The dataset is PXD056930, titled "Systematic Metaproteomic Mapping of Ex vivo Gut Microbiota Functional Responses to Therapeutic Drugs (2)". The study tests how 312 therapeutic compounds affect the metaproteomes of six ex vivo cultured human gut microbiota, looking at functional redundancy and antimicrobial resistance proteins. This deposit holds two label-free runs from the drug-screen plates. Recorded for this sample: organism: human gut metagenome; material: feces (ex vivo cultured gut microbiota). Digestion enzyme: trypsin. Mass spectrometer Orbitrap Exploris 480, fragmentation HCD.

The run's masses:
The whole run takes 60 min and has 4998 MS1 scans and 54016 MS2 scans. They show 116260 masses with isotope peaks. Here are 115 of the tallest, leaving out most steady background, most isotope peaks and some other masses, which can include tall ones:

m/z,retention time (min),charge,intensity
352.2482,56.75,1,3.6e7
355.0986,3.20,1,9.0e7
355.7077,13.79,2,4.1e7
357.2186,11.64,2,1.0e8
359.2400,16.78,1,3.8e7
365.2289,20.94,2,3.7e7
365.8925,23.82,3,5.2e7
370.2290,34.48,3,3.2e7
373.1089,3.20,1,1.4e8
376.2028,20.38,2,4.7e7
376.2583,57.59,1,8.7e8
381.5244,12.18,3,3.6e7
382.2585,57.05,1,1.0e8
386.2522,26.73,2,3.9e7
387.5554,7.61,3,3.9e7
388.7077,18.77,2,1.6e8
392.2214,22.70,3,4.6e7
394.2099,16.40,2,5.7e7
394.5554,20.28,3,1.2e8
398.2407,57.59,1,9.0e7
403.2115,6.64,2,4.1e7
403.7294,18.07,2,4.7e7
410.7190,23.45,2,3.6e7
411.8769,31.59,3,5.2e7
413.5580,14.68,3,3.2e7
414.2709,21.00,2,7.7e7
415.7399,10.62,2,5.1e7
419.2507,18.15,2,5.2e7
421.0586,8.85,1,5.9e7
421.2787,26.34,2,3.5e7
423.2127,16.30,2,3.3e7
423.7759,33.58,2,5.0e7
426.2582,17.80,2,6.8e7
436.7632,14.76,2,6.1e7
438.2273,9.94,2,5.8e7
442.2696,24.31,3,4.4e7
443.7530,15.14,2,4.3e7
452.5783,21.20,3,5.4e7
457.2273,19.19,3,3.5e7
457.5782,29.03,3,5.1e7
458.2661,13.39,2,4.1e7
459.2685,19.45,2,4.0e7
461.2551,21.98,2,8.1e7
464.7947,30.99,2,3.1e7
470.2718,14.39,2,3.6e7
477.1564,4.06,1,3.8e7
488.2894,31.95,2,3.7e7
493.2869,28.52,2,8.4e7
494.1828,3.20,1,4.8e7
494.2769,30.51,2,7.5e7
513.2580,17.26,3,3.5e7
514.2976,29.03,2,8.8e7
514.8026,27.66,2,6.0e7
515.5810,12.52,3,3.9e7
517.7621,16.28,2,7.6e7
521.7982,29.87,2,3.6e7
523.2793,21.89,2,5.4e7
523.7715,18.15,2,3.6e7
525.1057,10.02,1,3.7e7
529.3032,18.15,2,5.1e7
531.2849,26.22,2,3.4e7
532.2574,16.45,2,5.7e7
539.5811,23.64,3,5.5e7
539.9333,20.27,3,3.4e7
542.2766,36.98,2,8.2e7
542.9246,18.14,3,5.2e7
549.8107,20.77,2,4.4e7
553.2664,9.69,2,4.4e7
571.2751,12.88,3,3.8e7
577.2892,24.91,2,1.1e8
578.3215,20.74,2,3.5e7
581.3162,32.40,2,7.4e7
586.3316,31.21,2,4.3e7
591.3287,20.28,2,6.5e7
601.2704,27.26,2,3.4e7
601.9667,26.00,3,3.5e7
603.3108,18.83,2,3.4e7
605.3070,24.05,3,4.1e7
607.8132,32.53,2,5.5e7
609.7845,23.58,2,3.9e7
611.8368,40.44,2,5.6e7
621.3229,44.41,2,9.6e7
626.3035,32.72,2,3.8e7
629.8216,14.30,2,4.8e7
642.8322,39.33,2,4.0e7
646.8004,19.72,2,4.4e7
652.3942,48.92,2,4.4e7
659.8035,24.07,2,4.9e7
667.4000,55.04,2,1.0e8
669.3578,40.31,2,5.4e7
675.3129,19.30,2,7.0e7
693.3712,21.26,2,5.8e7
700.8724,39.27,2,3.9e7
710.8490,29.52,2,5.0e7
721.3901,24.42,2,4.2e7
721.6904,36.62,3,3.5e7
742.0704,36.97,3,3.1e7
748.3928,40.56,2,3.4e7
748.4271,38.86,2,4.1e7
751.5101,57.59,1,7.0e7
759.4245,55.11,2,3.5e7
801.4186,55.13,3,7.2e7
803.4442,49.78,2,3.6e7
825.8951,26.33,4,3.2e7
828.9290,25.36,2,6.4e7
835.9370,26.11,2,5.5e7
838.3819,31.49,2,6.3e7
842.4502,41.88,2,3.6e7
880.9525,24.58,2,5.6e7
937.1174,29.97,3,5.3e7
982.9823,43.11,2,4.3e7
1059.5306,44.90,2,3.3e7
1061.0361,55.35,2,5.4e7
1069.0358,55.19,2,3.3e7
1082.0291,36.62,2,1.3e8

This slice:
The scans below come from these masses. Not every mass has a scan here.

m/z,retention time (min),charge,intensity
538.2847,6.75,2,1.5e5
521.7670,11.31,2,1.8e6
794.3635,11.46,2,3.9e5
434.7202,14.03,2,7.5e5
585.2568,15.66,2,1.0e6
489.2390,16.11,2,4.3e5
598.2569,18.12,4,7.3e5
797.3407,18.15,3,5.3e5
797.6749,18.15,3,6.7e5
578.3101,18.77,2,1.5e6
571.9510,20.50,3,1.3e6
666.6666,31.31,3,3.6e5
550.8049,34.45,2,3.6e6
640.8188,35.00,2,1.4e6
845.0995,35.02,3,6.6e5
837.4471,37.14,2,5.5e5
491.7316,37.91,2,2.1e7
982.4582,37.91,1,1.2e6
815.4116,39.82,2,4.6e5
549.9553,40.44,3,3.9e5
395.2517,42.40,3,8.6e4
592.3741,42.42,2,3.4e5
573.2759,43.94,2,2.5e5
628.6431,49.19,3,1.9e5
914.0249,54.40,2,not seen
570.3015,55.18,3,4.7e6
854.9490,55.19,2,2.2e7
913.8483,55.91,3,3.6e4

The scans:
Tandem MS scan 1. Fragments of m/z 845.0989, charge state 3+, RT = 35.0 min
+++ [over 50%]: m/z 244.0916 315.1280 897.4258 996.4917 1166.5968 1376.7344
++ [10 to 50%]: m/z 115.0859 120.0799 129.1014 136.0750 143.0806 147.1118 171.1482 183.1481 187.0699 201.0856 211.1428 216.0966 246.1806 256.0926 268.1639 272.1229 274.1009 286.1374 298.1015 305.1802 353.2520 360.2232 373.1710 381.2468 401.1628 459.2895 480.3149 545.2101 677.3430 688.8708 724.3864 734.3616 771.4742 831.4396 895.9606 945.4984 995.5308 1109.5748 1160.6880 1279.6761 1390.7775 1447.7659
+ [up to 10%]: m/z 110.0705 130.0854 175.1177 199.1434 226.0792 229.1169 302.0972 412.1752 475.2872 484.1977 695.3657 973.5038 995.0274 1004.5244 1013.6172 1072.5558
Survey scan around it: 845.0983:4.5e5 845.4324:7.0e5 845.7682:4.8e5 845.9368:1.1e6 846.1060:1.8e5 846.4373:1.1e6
Putative peptide: AAESGEVVEGDVTEFNKGGVVVNVK
Estimated probability: 0.99
Assignments:
mz,ion
143.08,b2+
129.10,y1-H2O+
115.09,a2+
945.50,y18++
147.11,y1+
895.96,y17++
274.10,internal-ESG
360.22,y3+
831.44,y16++
272.12,b3+
995.53,y19++ 13C
373.17,internal-SGEV
1390.78,y13+
771.47,y8+
120.08,imm(F)
401.16,internal-VEGD
1160.69,y11+
286.14,internal-GEV
459.29,y4+
256.09,internal-ESG-H2O
545.21,b6+
246.18,y2+
302.10,internal-EGD
995.03,y19++
1013.62,y10+
130.09,y1-NH3+
Likely also present: NEAPLGIVYGSDAVASK (2+), giving b2+ 244.09, y3+ 305.18, b3+ 315.13, y5+ 475.29, y7+ 677.34, b7+ 695.37, y8+ 734.36, y9+ 897.43, y10+ 996.49, y11+ 1109.57, y12+ 1166.60, y13+ 1279.68, y14+ 1376.73, y15+ 1447.77

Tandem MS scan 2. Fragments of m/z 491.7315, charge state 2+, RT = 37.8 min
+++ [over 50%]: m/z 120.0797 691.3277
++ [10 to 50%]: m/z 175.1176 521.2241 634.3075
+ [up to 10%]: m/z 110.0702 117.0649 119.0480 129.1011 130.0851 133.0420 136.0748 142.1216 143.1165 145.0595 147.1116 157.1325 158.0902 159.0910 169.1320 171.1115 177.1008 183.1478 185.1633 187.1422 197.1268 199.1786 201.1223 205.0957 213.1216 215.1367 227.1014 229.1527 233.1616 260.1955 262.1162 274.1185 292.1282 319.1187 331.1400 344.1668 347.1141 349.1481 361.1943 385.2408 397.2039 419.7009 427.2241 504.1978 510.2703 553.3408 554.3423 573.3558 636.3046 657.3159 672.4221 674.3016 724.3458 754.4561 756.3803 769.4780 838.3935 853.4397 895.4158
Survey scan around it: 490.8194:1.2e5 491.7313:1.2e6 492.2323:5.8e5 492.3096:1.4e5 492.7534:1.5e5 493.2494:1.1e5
Putative peptide: SGFGLC[Carbamidomethyl]WR
Estimated probability: 0.99
Assignments:
mz,ion
120.08,imm(F)
691.33,y5+
521.22,y3+
175.12,y1+
634.31,y4+
177.10,internal-GF-CO
838.39,y6+
145.06,b2+
117.06,a2+
361.19,y2+
205.10,internal-GF
895.42,y7+
143.12,internal-GL-CO
344.17,y2-NH3+
504.20,y3-NH3+
331.14,b4-H2O+
133.04,imm(C(cam))
274.12,b3-H2O+
349.15,b4+
292.13,b3+
319.12,internal-C[Carbamidomethyl]W-CO
159.09,imm(W)
171.11,internal-GL
158.09,y1-NH3+
262.12,internal-GFG
419.70,y6++
674.30,y5-NH3+
347.11,internal-C[Carbamidomethyl]W

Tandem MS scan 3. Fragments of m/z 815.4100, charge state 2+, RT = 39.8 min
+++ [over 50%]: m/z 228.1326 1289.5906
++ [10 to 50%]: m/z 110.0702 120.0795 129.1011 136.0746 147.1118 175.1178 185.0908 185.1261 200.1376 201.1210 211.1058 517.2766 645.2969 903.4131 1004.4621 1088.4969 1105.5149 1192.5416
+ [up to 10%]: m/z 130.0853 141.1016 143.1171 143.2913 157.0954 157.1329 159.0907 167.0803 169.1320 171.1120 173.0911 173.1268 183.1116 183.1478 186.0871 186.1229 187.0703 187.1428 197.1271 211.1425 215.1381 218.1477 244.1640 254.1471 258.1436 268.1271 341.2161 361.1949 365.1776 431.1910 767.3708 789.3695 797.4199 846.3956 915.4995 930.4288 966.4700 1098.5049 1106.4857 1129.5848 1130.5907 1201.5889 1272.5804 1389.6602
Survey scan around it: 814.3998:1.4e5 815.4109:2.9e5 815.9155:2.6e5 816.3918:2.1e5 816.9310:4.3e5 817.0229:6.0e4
Putative peptide: INIPSTTGGNWQWR
Estimated probability: 0.50
Other contenders: LNIPSTTGGNWQWR (0.50)
Assignments, taking the likeliest candidate:
mz,ion
228.13,b2+
1289.59,y11+
1192.54,y10+
903.41,y7+
1004.46,y8+
175.12,y1+
645.30,y11++
1105.51,y9+
200.14,a2+
211.11,b2-NH3+
185.09,internal-PS
159.09,imm(W)
157.10,internal-PS-CO
846.40,y6+
183.15,internal-IP-CO
341.22,b3+
789.37,y5+
167.08,internal-PS-H2O
361.19,y2+
211.14,internal-IP

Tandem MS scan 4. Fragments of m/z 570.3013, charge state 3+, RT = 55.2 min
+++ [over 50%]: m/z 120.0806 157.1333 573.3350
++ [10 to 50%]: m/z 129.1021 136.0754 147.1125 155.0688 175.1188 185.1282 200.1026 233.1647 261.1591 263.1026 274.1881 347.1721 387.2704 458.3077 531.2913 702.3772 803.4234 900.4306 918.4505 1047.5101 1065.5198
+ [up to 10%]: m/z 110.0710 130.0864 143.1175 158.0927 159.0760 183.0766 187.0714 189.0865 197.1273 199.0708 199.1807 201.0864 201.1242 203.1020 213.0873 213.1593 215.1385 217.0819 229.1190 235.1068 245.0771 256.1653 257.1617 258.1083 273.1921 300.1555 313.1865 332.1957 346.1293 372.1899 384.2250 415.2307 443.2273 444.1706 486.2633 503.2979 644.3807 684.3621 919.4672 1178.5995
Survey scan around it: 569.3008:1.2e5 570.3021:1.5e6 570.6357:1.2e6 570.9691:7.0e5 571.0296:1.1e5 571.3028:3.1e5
Putative peptide: ALAQFLFDTEDALVR
Estimated probability: 0.99
Assignments:
mz,ion
120.08,imm(F)
573.34,y5+
157.13,a2+
185.13,b2+
458.31,y4+
175.12,y1+
200.10,internal-AQ
702.38,y6+
918.45,y8+
803.42,y7+
274.19,y2+
387.27,y3+
347.17,internal-AQF
233.16,internal-FL-CO
531.29,b5+
1047.51,y9-H2O+
261.16,internal-FL
1065.52,y9+
263.10,internal-FD
256.17,b3+
384.23,b4+
187.07,internal-DA
189.09,internal-DT-CO
644.38,b6+
313.19,internal-LAQ
300.16,internal-DAL
684.36,y6-H2O+
159.08,internal-DA-CO
199.07,internal-DT-H2O
235.11,internal-FD-CO
217.08,internal-DT
257.16,y2-NH3+
245.08,internal-ED
213.16,internal-LV
503.30,a5+
158.09,y1-NH3+
1178.60,y10+

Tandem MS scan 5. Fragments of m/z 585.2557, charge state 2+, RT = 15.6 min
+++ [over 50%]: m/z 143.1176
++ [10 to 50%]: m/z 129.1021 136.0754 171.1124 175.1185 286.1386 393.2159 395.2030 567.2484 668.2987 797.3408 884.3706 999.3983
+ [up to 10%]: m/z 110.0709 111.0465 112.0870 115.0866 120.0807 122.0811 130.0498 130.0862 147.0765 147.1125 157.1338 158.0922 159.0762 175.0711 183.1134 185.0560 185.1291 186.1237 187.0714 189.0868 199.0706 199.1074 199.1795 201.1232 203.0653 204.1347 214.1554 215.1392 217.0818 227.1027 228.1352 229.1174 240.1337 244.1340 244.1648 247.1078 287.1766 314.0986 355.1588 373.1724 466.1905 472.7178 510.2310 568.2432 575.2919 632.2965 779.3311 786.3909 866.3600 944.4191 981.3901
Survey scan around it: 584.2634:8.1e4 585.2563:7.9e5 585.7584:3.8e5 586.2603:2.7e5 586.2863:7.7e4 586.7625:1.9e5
Putative peptide: GLDSETGDGYR
Estimated probability: 0.99
Assignments:
mz,ion
143.12,a2+
999.40,y9+
668.30,y6+
171.11,b2+
395.20,y3+
884.37,y8+
567.25,y5+
175.12,y1+
797.34,y7+
136.08,imm(Y)
286.14,b3+
981.39,y9-H2O+
203.07,internal-DS
175.07,internal-DS-CO
229.12,internal-LD
779.33,y7-H2O+
217.08,internal-SE
201.12,internal-LD-CO
185.06,internal-DS-H2O
866.36,y8-H2O+
158.09,y1-NH3+
510.23,y4+
112.09,imm(R-NH3)
373.17,b4+
199.07,internal-SE-H2O
159.08,internal-TG
189.09,internal-SE-CO
355.16,b4-H2O+

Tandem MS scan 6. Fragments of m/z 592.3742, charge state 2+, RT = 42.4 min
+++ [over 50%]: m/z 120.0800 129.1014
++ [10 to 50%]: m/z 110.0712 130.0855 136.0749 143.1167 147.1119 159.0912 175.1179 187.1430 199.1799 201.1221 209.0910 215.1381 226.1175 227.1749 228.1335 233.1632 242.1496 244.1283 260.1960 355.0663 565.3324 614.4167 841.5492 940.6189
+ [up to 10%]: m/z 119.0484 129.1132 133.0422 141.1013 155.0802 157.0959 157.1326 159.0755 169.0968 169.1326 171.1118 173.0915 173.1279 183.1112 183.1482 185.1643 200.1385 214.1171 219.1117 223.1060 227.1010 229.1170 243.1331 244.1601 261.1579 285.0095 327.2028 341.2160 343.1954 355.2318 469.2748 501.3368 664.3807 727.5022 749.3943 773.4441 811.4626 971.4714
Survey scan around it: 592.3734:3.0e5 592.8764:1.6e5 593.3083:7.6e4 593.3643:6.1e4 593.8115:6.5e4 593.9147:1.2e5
Putative peptide: IQTINLQLIK
Estimated probability: 0.98
Assignments:
mz,ion
129.10,y1-H2O+
147.11,y1+
841.55,y7+
130.09,y1-NH3+
260.20,y2+
242.15,b2+
614.42,y5+
343.20,b3+
501.34,y4+
811.46,b7+

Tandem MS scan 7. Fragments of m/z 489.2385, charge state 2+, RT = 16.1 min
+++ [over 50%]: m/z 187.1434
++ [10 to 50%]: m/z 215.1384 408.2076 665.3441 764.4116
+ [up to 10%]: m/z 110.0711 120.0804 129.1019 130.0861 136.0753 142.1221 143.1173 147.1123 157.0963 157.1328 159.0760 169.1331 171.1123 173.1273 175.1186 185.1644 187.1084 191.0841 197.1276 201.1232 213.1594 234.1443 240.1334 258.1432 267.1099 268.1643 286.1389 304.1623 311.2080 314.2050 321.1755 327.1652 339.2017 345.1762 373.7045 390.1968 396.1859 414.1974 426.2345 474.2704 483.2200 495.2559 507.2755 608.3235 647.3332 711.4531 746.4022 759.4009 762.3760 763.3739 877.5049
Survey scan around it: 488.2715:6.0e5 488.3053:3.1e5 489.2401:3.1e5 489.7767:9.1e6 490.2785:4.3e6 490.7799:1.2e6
Putative peptide: M[Oxidation]ADAVLEGR
Estimated probability: 0.60
Assignments:
mz,ion
175.12,y1+
474.27,y4+
191.08,a2+
759.40,y7+
Likely also present: TLVGTVSSSK (2+), giving y1+ 147.11, b2+ 215.14, y2+ 234.14, b3+ 314.21, y3+ 321.18, y4+ 408.21, y5+ 507.28, y6+ 608.32, y7+ 665.34, y8+ 764.41, y9+ 877.50

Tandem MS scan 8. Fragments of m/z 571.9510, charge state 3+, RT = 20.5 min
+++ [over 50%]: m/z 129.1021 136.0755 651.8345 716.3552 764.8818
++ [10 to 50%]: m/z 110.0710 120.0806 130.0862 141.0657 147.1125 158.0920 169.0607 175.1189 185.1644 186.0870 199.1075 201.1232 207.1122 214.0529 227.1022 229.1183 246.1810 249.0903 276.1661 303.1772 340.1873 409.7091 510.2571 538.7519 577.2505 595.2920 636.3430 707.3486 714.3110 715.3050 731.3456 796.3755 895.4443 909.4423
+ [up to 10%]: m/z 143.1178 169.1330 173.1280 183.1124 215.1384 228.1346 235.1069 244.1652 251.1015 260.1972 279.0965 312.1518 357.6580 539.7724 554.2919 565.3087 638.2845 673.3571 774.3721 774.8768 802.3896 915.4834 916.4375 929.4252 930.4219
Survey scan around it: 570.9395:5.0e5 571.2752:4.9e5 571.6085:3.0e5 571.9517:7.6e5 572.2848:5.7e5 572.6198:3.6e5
Putative peptide: ANPELLEEQREETR
Estimated probability: 0.99
Assignments:
mz,ion
764.88,y12++
651.83,y10++
716.36,y11++
175.12,y1+
595.29,y9++
186.09,b2+
276.17,y2+
169.06,b2-NH3+
510.26,y12+++
538.75,y8++
409.71,y6++
340.19,internal-PEL
707.35,y11-H2O++
158.09,a2+
930.42,y7-NH3+

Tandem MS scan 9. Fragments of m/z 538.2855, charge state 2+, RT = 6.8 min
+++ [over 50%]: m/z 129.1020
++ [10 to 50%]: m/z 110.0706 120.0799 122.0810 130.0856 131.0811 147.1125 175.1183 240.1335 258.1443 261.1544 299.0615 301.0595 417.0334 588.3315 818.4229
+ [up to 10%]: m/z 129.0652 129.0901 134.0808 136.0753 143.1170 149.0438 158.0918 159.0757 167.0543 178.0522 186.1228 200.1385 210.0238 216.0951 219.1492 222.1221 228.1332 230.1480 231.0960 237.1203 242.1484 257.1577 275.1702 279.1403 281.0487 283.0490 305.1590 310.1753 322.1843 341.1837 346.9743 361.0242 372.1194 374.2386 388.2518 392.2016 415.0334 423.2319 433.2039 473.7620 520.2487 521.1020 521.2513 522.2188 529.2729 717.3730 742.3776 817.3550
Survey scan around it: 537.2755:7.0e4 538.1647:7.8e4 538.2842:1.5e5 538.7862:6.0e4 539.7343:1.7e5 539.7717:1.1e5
Putative peptide: no peptide assigned

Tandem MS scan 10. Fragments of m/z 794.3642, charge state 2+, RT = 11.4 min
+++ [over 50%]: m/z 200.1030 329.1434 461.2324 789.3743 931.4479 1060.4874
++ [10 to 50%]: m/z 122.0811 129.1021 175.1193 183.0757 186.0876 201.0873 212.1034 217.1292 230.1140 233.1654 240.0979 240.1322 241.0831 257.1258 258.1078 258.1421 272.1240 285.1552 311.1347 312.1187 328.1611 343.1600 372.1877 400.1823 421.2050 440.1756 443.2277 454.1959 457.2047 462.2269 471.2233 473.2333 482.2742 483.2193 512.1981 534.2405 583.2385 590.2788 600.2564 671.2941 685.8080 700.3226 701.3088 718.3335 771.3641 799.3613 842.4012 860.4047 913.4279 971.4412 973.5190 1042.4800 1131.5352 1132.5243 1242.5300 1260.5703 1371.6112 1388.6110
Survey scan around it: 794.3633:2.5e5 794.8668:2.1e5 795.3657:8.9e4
Putative peptide: AQQEAEAAAQEKGGEA
Estimated probability: 0.99
Assignments:
mz,ion
200.10,b2+
461.23,y5+
329.14,internal-QEA
789.37,y8+
1060.49,y11+
931.45,y10+
860.40,y9+
258.11,y3-H2O+
183.08,b2-NH3+
201.09,y2-H2O+
328.16,b3+
440.18,b4-NH3+
1131.54,y12+
590.28,y6+
718.33,y7+
701.31,y7-NH3+
700.32,y7-H2O+
457.20,b4+
400.18,internal-AAQE
1260.57,y13+
272.12,internal-AEA
771.36,y8-H2O+
311.13,b3-NH3+
685.81,y14-H2O++
1042.48,y11-H2O+
1371.61,y14-NH3+
842.40,y9-H2O+
257.13,internal-QQ
372.19,internal-EKGG
443.23,y5-H2O+
1388.61,y14+
799.36,b8+
913.43,y10-H2O+
343.16,internal-AEAA

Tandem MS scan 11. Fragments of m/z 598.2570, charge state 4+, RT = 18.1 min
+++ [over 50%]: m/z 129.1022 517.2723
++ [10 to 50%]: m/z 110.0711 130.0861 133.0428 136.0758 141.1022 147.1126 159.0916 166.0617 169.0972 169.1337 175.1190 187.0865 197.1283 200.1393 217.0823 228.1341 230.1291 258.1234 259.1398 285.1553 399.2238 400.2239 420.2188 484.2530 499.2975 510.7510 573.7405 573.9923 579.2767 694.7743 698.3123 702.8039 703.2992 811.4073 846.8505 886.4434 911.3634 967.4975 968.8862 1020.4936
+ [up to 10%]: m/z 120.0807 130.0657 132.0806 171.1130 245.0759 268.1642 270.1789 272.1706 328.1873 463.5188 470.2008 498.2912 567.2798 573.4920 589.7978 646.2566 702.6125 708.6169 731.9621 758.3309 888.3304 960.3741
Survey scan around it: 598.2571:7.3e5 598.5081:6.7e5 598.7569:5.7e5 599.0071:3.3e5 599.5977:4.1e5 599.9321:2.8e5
Putative peptide: VPAWDEC[Carbamidomethyl]QSC[Carbamidomethyl]HGTGC[Carbamidomethyl]KPGTSR
Estimated probability: 0.99
Assignments:
mz,ion
517.27,y5+
159.09,imm(W)
259.14,y5++
141.10,internal-PA-CO
110.07,imm(H)
968.89,y17++
169.10,internal-PA
197.13,b2+
573.74,y20++++ 13C
703.30,y13++ 13C
175.12,y1+
846.85,y15++
169.13,a2+
133.04,imm(C(cam))
420.22,y4+
698.31,b6+
911.36,y16++
230.13,internal-AW-CO
702.80,y13++
579.28,y11++
573.99,y20++++ 13C2
217.08,internal-DE-CO
258.12,internal-AW
1020.49,y10+
510.75,y10++
245.08,internal-DE
646.26,y17+++
573.49,y20++++
268.16,b3+
470.20,internal-PAWD
731.96,y19+++
960.37,y17-NH3++
758.33,y14-NH3++

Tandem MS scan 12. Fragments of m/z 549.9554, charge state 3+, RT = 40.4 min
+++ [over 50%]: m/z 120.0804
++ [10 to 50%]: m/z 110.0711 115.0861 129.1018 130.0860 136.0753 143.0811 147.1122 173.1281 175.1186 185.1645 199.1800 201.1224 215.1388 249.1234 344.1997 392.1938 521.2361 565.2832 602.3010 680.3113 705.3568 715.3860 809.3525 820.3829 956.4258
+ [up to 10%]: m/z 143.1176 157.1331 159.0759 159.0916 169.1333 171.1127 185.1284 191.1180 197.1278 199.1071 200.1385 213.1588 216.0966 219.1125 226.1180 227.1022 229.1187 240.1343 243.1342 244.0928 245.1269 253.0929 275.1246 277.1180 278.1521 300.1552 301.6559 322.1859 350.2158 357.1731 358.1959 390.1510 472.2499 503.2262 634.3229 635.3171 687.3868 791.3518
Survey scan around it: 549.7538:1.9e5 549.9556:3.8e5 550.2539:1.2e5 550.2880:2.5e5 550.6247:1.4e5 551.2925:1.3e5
Putative peptide: LVHHDIIDAIENMK
Estimated probability: 0.99
Assignments:
mz,ion
129.10,y1-H2O+
602.30,b5+
185.16,a2+
147.11,y1+
715.39,b6+
820.38,y7+
110.07,imm(H)
521.24,y4+
705.36,y6+
392.19,y3+
130.09,y1-NH3+
301.66,b5++
503.23,y4-H2O+
634.32,y5+
390.15,internal-HHD
213.16,b2+
300.16,internal-IDA
687.39,a6+
358.20,b6++
350.22,b3+
278.15,y2+
357.17,internal-IEN
472.25,b8++

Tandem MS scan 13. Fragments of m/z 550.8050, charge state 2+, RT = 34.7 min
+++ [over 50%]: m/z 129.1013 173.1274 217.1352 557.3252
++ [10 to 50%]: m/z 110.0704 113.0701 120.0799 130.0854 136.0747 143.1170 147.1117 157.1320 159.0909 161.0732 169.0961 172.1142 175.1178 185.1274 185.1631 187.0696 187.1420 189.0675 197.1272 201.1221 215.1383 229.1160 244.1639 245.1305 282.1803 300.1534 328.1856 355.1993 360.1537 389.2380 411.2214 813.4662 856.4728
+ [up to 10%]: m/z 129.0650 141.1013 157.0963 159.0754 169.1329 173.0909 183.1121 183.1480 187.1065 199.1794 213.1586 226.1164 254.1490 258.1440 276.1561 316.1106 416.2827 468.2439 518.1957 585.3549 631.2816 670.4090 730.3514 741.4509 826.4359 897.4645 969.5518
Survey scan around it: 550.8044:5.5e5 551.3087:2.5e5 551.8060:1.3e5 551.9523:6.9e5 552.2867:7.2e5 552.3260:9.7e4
Putative peptide: MLDALPAIEK
Estimated probability: 0.99
Assignments:
mz,ion
217.14,a2+
129.10,y1-H2O+
557.33,y5+
147.11,y1+
856.47,y8+
130.09,y1-NH3+
300.15,internal-LDA
411.22,internal-PAIE
245.13,b2+
360.15,b3+
282.18,internal-ALP
389.24,y3+
741.45,y7+
276.16,y2+
969.55,y9+
670.41,y6+
258.14,y2-H2O+

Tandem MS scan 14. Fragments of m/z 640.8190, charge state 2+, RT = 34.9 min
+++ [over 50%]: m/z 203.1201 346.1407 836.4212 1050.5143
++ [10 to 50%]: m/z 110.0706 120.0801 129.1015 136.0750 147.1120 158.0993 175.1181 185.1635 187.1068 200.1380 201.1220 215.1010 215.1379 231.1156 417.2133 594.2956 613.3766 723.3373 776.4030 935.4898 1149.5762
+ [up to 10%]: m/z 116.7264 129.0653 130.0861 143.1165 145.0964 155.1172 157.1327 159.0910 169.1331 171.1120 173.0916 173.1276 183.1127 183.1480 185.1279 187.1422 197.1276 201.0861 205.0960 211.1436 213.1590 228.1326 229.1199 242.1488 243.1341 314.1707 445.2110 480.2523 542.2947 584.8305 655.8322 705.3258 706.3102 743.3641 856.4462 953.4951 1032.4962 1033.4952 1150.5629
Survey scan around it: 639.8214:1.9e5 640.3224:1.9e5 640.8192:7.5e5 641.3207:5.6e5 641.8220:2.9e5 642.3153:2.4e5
Putative peptide: MVDVIENSFAR
Estimated probability: 0.99
Assignments:
mz,ion
203.12,a2+
1050.51,y9+
836.42,y7+
346.14,b3+
723.34,y6+
120.08,imm(F)
231.12,b2+
935.49,y8+
175.12,y1+
594.30,y5+
187.11,internal-VD-CO
215.10,internal-VD
185.16,internal-VI-CO
417.21,a4+
215.14,internal-IE-CO
1149.58,y10+
445.21,b4+
314.17,internal-VDV
1033.50,y9-NH3+
706.31,y6-NH3+
213.16,internal-VI
243.13,internal-IE
705.33,y6-H2O+
480.25,y4+
1032.50,y9-H2O+

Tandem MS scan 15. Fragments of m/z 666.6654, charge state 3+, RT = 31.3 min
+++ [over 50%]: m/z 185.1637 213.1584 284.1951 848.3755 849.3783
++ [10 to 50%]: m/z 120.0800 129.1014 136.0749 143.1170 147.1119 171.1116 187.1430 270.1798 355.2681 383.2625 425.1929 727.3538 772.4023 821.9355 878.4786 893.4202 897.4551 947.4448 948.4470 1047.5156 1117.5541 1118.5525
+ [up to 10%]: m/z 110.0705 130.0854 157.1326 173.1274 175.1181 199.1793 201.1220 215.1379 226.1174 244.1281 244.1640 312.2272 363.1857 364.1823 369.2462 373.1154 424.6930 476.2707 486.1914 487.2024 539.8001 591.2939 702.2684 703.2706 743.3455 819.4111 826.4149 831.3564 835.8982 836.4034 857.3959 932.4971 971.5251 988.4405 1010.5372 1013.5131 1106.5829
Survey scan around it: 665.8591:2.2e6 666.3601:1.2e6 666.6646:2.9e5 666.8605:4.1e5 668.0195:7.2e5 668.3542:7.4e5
Putative peptide: IRPNMDVAIMNGPEDTPK
Estimated probability: 0.90
Assignments:
mz,ion
129.10,y1-H2O+
147.11,y1+
897.46,b8+
727.35,b6+
175.12,b3-H2O++
1010.54,b9+
857.40,y8+
826.41,b7+
130.09,y1-NH3+
743.35,y7+
988.44,y9+
244.16,y2+
364.18,b6++
Likely also present: LVAVVPC[Carbamidomethyl]DITDK (2+), giving b2+ 213.16, b3+ 284.20, y3+ 363.19, b4+ 383.26, y4+ 476.27, y5+ 591.29, y7+ 848.38, y8+ 947.44, y10+ 1117.55

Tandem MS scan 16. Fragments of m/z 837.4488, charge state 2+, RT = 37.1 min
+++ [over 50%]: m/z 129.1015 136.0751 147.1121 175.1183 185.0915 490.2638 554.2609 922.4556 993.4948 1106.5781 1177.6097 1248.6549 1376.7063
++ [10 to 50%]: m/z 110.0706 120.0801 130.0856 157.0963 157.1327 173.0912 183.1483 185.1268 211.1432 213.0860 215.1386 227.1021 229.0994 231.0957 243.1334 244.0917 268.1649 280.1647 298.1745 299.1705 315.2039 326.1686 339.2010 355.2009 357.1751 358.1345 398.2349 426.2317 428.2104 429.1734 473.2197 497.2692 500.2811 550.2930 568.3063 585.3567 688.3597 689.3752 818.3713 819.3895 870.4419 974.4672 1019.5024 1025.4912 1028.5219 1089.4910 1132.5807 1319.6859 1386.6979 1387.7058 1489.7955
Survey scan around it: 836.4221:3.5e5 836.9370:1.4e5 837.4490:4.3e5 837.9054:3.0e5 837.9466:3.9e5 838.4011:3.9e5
Putative peptide: SPLGAAALAGTTYPIDR
Estimated probability: 0.99
Assignments:
mz,ion
993.49,y9+
922.46,y8+
1106.58,y10+
1248.65,y12+
175.12,y1+
1376.71,y14+
1177.61,y11+
185.09,b2+
136.08,imm(Y)
157.10,a2+
326.17,internal-PID
185.13,internal-AL
500.28,y4+
497.27,b6+
157.13,internal-AL-CO
568.31,b7+
1319.69,y13+
183.15,internal-PL-CO
280.16,b3-H2O+
355.20,b4+
426.23,b5+
1489.80,y15+
550.29,b7-H2O+
339.20,internal-PLGA
298.17,b3+
211.14,internal-PL
268.16,internal-PLG
398.23,a5+
Likely also present: ETIEIDGVTYPM[Oxidation]YK (2+), giving y1+ 147.11, b2+ 231.10, b4+ 473.22, y4+ 554.26, y6+ 818.37, y9+ 1089.49

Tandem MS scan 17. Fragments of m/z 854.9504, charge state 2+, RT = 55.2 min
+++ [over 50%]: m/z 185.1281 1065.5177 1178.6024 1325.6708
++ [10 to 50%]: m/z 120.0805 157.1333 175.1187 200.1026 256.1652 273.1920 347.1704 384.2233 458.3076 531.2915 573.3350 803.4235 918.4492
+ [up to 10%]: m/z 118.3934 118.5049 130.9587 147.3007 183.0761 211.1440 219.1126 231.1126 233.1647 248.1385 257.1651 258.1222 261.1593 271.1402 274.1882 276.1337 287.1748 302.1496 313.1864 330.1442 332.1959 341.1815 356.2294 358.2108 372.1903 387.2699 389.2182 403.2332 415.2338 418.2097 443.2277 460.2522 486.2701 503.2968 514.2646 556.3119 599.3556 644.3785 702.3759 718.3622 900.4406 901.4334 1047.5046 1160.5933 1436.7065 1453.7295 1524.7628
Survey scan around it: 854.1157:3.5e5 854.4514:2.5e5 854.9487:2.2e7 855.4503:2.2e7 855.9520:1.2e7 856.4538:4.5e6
Same neutral mass as scan 4, in a different charge state and at about the same time. The peaks in common include scan 4's y3+, y4+, y5+, y6+, y7+, y8+, y9+ and y10+.
Putative peptide: ALAQFLFDTEDALVR
Estimated probability: 0.99
Assignments:
mz,ion
1065.52,y9+
1178.60,y10+
185.13,b2+
1325.67,y11+
918.45,y8+
157.13,a2+
200.10,internal-AQ
803.42,y7+
458.31,y4+
175.12,y1+
347.17,internal-AQF
256.17,b3+
120.08,imm(F)
384.22,b4+
531.29,b5+
573.34,y5+
1524.76,y13+
276.13,internal-QF
702.38,y6+
1453.73,y12+
313.19,internal-LAQ
261.16,internal-FL
274.19,y2+
1436.71,y12-NH3+
233.16,internal-FL-CO
248.14,internal-QF-CO
503.30,a5+
460.25,internal-LAQF
389.22,internal-QFL
718.36,y12-H2O++
1047.50,y9-H2O+
387.27,y3+
514.26,b5-NH3+
556.31,y5-NH3+
900.44,y8-H2O+
356.23,a4+
644.38,b6+
1160.59,y10-H2O+

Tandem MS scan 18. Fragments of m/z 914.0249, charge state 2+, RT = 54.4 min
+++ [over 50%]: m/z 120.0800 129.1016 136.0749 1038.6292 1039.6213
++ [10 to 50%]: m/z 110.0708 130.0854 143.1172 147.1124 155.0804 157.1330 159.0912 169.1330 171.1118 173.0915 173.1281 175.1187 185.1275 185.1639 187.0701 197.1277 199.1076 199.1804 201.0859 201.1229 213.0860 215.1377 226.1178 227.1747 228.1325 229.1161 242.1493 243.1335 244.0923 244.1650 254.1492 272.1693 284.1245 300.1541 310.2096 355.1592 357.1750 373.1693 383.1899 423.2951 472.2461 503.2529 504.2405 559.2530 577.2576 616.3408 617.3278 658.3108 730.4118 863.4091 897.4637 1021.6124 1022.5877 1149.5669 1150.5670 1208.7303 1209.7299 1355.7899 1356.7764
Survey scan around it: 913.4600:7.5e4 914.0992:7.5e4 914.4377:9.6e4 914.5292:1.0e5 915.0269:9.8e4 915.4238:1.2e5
Putative peptide: VEATAFGIPVILLNNGAK
Estimated probability: 0.90
Assignments:
mz,ion
120.08,imm(F)
1038.63,y10+
129.10,y1-H2O+
229.12,b2+
201.12,a2+
300.15,b3+
423.30,internal-IPVI
383.19,b4-H2O+
147.11,y1+
503.25,y5+
310.21,internal-IPV
1355.79,y13+
1208.73,y12+
658.31,b7-H2O+
130.09,y1-NH3+
1021.61,y10-NH3+
373.17,internal-EATA
472.25,b5+
616.34,y6+

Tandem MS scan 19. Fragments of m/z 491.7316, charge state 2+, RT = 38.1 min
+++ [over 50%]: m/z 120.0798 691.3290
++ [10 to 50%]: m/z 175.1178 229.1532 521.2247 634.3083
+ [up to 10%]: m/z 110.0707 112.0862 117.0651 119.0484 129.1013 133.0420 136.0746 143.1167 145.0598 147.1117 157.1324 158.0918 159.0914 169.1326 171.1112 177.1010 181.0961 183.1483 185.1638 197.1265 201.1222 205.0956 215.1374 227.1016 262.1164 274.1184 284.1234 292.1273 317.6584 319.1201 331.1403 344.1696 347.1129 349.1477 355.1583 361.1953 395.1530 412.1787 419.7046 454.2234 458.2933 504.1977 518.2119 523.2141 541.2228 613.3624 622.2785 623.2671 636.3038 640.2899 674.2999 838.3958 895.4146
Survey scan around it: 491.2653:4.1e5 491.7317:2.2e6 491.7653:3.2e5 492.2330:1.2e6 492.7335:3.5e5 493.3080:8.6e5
Same precursor as scan 2 and at about the same time. Recurring here: scan 2's y1+, y2+, y3+, y4+, y5+, y6+, y6++ and y7+.
Putative peptide: SGFGLC[Carbamidomethyl]WR
Estimated probability: 0.99
Assignments:
mz,ion
120.08,imm(F)
691.33,y5+
521.22,y3+
634.31,y4+
175.12,y1+
177.10,internal-GF-CO
838.40,y6+
145.06,b2+
361.20,y2+
205.10,internal-GF
117.07,a2+
895.41,y7+
331.14,b4-H2O+
344.17,y2-NH3+
504.20,y3-NH3+
133.04,imm(C(cam))
143.12,internal-GL-CO
274.12,b3-H2O+
292.13,b3+
319.12,internal-C[Carbamidomethyl]W-CO
158.09,y1-NH3+
349.15,b4+
674.30,y5-NH3+
347.11,internal-C[Carbamidomethyl]W
262.12,internal-GFG
419.70,y6++
159.09,imm(W)
171.11,internal-GL
317.66,y4++
112.09,imm(R-NH3)

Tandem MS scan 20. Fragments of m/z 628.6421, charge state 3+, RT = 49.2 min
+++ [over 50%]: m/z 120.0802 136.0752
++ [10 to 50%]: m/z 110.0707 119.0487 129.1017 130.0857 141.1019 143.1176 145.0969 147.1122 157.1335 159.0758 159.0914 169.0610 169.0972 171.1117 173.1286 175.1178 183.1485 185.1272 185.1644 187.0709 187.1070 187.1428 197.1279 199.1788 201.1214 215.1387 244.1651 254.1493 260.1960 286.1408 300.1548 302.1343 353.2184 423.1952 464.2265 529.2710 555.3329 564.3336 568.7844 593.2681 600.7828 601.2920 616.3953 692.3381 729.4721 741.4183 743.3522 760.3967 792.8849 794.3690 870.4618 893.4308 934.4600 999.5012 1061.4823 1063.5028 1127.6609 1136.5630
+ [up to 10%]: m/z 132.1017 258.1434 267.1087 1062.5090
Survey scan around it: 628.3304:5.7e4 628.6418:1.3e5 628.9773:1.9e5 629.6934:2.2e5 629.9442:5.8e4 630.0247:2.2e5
Putative peptide: EGIVDAVHEEIVEAM[Oxidation]AR
Estimated probability: 0.99
Assignments:
mz,ion
110.07,imm(H)
187.07,b2+
600.78,y10++
175.12,y1+
1063.50,y9+
593.27,y5+
999.50,y9-CH4SO+
529.27,y5-CH4SO+
743.35,y13++
568.78,y10-CH4SO++
870.46,y8-CH4SO+
692.34,y6+
1136.56,y10-CH4SO+
934.46,y8+
286.14,internal-VDA
1061.48,b10-H2O+
300.15,b3+
423.20,internal-DAVH
464.23,y4+
159.08,a2+
741.42,y7-CH4SO+
792.88,y14++
169.06,b2-H2O+

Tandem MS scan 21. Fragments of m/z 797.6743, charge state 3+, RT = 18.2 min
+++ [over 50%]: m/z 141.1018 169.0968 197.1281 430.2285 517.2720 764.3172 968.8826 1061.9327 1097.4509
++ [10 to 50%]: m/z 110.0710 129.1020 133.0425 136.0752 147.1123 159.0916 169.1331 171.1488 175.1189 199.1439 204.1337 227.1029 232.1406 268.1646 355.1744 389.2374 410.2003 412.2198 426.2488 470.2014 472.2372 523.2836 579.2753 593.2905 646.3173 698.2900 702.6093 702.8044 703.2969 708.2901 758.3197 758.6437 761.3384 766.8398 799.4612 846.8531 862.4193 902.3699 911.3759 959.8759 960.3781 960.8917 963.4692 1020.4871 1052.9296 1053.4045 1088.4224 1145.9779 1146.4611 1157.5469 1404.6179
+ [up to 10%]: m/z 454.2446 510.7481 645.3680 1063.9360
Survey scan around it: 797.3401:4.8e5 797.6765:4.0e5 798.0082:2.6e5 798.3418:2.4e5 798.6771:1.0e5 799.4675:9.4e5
Putative peptide: VPAWDEC[Carbamidomethyl]QSC[Carbamidomethyl]HGTGC[Carbamidomethyl]KPGTSR via the M+1 peak
Estimated probability: 0.99
Assignments:
mz,ion
517.27,y5+
1097.45,y19++
1061.93,y18++
764.32,y20+++
968.88,y17++
169.10,internal-PA
141.10,internal-PA-CO
197.13,b2+
1020.49,y10+
159.09,imm(W)
169.13,a2+
911.38,y16++
175.12,y1+
268.16,b3+
846.85,y15++
470.20,internal-PAWD
1145.98,y20++
110.07,imm(H)
1053.40,y18-NH3++
960.38,y17-NH3++
1157.55,y11+
579.28,y11++
963.47,y9+
355.17,internal-PAW
708.29,y18+++
758.32,y14-NH3++
702.80,y13++
862.42,y8+
902.37,y16-H2O++
959.88,y17-H2O++
426.25,a4+
1404.62,y13+
766.84,y14++
1052.93,y18-H2O++
133.04,imm(C(cam))
510.75,y10++
454.24,b4+
645.37,y6+

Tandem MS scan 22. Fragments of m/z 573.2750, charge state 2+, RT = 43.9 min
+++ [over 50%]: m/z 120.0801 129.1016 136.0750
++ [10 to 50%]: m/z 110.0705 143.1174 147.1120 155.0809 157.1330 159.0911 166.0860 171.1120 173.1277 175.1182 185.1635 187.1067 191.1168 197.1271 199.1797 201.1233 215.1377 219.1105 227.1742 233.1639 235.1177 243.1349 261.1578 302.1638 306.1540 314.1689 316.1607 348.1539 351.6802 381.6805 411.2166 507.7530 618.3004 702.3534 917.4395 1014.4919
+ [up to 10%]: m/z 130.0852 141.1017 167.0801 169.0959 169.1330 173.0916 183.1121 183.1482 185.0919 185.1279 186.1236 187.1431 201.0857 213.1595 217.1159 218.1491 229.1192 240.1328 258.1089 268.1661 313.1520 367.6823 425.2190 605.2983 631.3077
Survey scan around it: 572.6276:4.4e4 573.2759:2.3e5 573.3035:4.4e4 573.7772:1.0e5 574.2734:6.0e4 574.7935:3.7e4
Putative peptide: MPGIEPHAFF
Estimated probability: 0.80
Assignments:
mz,ion
120.08,imm(F)
110.07,imm(H)
618.30,y5+
381.68,b7++
917.44,y8+
507.75,y9++
1014.49,y9+
306.15,internal-PHA
166.09,y1+
313.15,y2+

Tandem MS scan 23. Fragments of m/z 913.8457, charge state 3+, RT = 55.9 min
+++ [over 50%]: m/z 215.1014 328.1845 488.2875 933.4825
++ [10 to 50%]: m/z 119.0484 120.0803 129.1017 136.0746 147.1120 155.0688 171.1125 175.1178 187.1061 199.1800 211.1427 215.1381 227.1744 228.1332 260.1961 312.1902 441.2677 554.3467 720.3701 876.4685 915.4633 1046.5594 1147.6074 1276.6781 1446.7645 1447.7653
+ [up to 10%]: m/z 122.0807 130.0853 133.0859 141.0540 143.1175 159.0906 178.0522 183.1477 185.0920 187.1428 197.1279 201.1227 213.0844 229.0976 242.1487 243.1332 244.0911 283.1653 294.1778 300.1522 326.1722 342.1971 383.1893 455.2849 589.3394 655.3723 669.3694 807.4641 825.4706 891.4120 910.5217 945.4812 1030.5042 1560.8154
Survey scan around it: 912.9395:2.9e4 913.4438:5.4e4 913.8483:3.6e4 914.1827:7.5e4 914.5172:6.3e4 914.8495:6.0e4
Putative peptide: DVLLLDVTPLTLGIETLGGVMTPMIK
Estimated probability: 0.99
Assignments:
mz,ion
328.18,b3+
488.29,y4+
933.48,y9+
215.10,b2+
441.27,b4+
129.10,y1-H2O+
915.46,y9-H2O+
147.11,y1+
876.47,y8+
187.11,a2+
227.17,internal-LL
1276.68,y12+
720.37,y6+
554.35,b5+
171.11,internal-LG
1147.61,y11+
312.19,internal-TPL
1447.77,y14+ 13C
1046.56,y10+
1446.76,y14+
211.14,internal-PL
260.20,y2+
215.14,internal-LT
199.18,internal-LL-CO
228.13,internal-LGG
455.28,internal-LLLD
201.12,internal-VT
589.34,y5+
187.14,internal-LT-CO
669.37,b6+
229.10,internal-PM
183.15,internal-PL-CO
300.15,internal-GIE
130.09,y1-NH3+
143.12,internal-LG-CO
243.13,internal-IE
197.13,internal-LT-H2O
294.18,internal-TPL-H2O

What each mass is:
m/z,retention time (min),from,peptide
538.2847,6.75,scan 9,unassigned
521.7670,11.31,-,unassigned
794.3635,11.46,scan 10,AQQEAEAAAQEKGGEA
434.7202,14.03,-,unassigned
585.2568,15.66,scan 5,GLDSETGDGYR
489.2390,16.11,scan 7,M[Oxidation]ADAVLEGR (uncertain)
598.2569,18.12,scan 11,VPAWDEC[Carbamidomethyl]QSC[Carbamidomethyl]HGTGC[Carbamidomethyl]KPGTSR
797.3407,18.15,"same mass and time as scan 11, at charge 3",VPAWDEC[Carbamidomethyl]QSC[Carbamidomethyl]HGTGC[Carbamidomethyl]KPGTSR
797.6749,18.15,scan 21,VPAWDEC[Carbamidomethyl]QSC[Carbamidomethyl]HGTGC[Carbamidomethyl]KPGTSR via the M+1 peak
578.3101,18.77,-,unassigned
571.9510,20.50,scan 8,ANPELLEEQREETR
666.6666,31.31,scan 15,IRPNMDVAIMNGPEDTPK
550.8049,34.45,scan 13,MLDALPAIEK
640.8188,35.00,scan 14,MVDVIENSFAR
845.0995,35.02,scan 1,AAESGEVVEGDVTEFNKGGVVVNVK
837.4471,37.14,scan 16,SPLGAAALAGTTYPIDR
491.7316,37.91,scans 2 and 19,SGFGLC[Carbamidomethyl]WR
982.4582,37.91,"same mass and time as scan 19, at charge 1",SGFGLC[Carbamidomethyl]WR
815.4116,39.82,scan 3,INIPSTTGGNWQWR (I or L uncertain)
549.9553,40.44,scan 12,LVHHDIIDAIENMK
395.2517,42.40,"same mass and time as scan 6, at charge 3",IQTINLQLIK
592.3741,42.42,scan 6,IQTINLQLIK
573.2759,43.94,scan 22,MPGIEPHAFF (uncertain)
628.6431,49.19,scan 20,EGIVDAVHEEIVEAM[Oxidation]AR
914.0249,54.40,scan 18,VEATAFGIPVILLNNGAK
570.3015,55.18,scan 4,ALAQFLFDTEDALVR
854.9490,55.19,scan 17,ALAQFLFDTEDALVR
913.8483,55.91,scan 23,DVLLLDVTPLTLGIETLGGVMTPMIK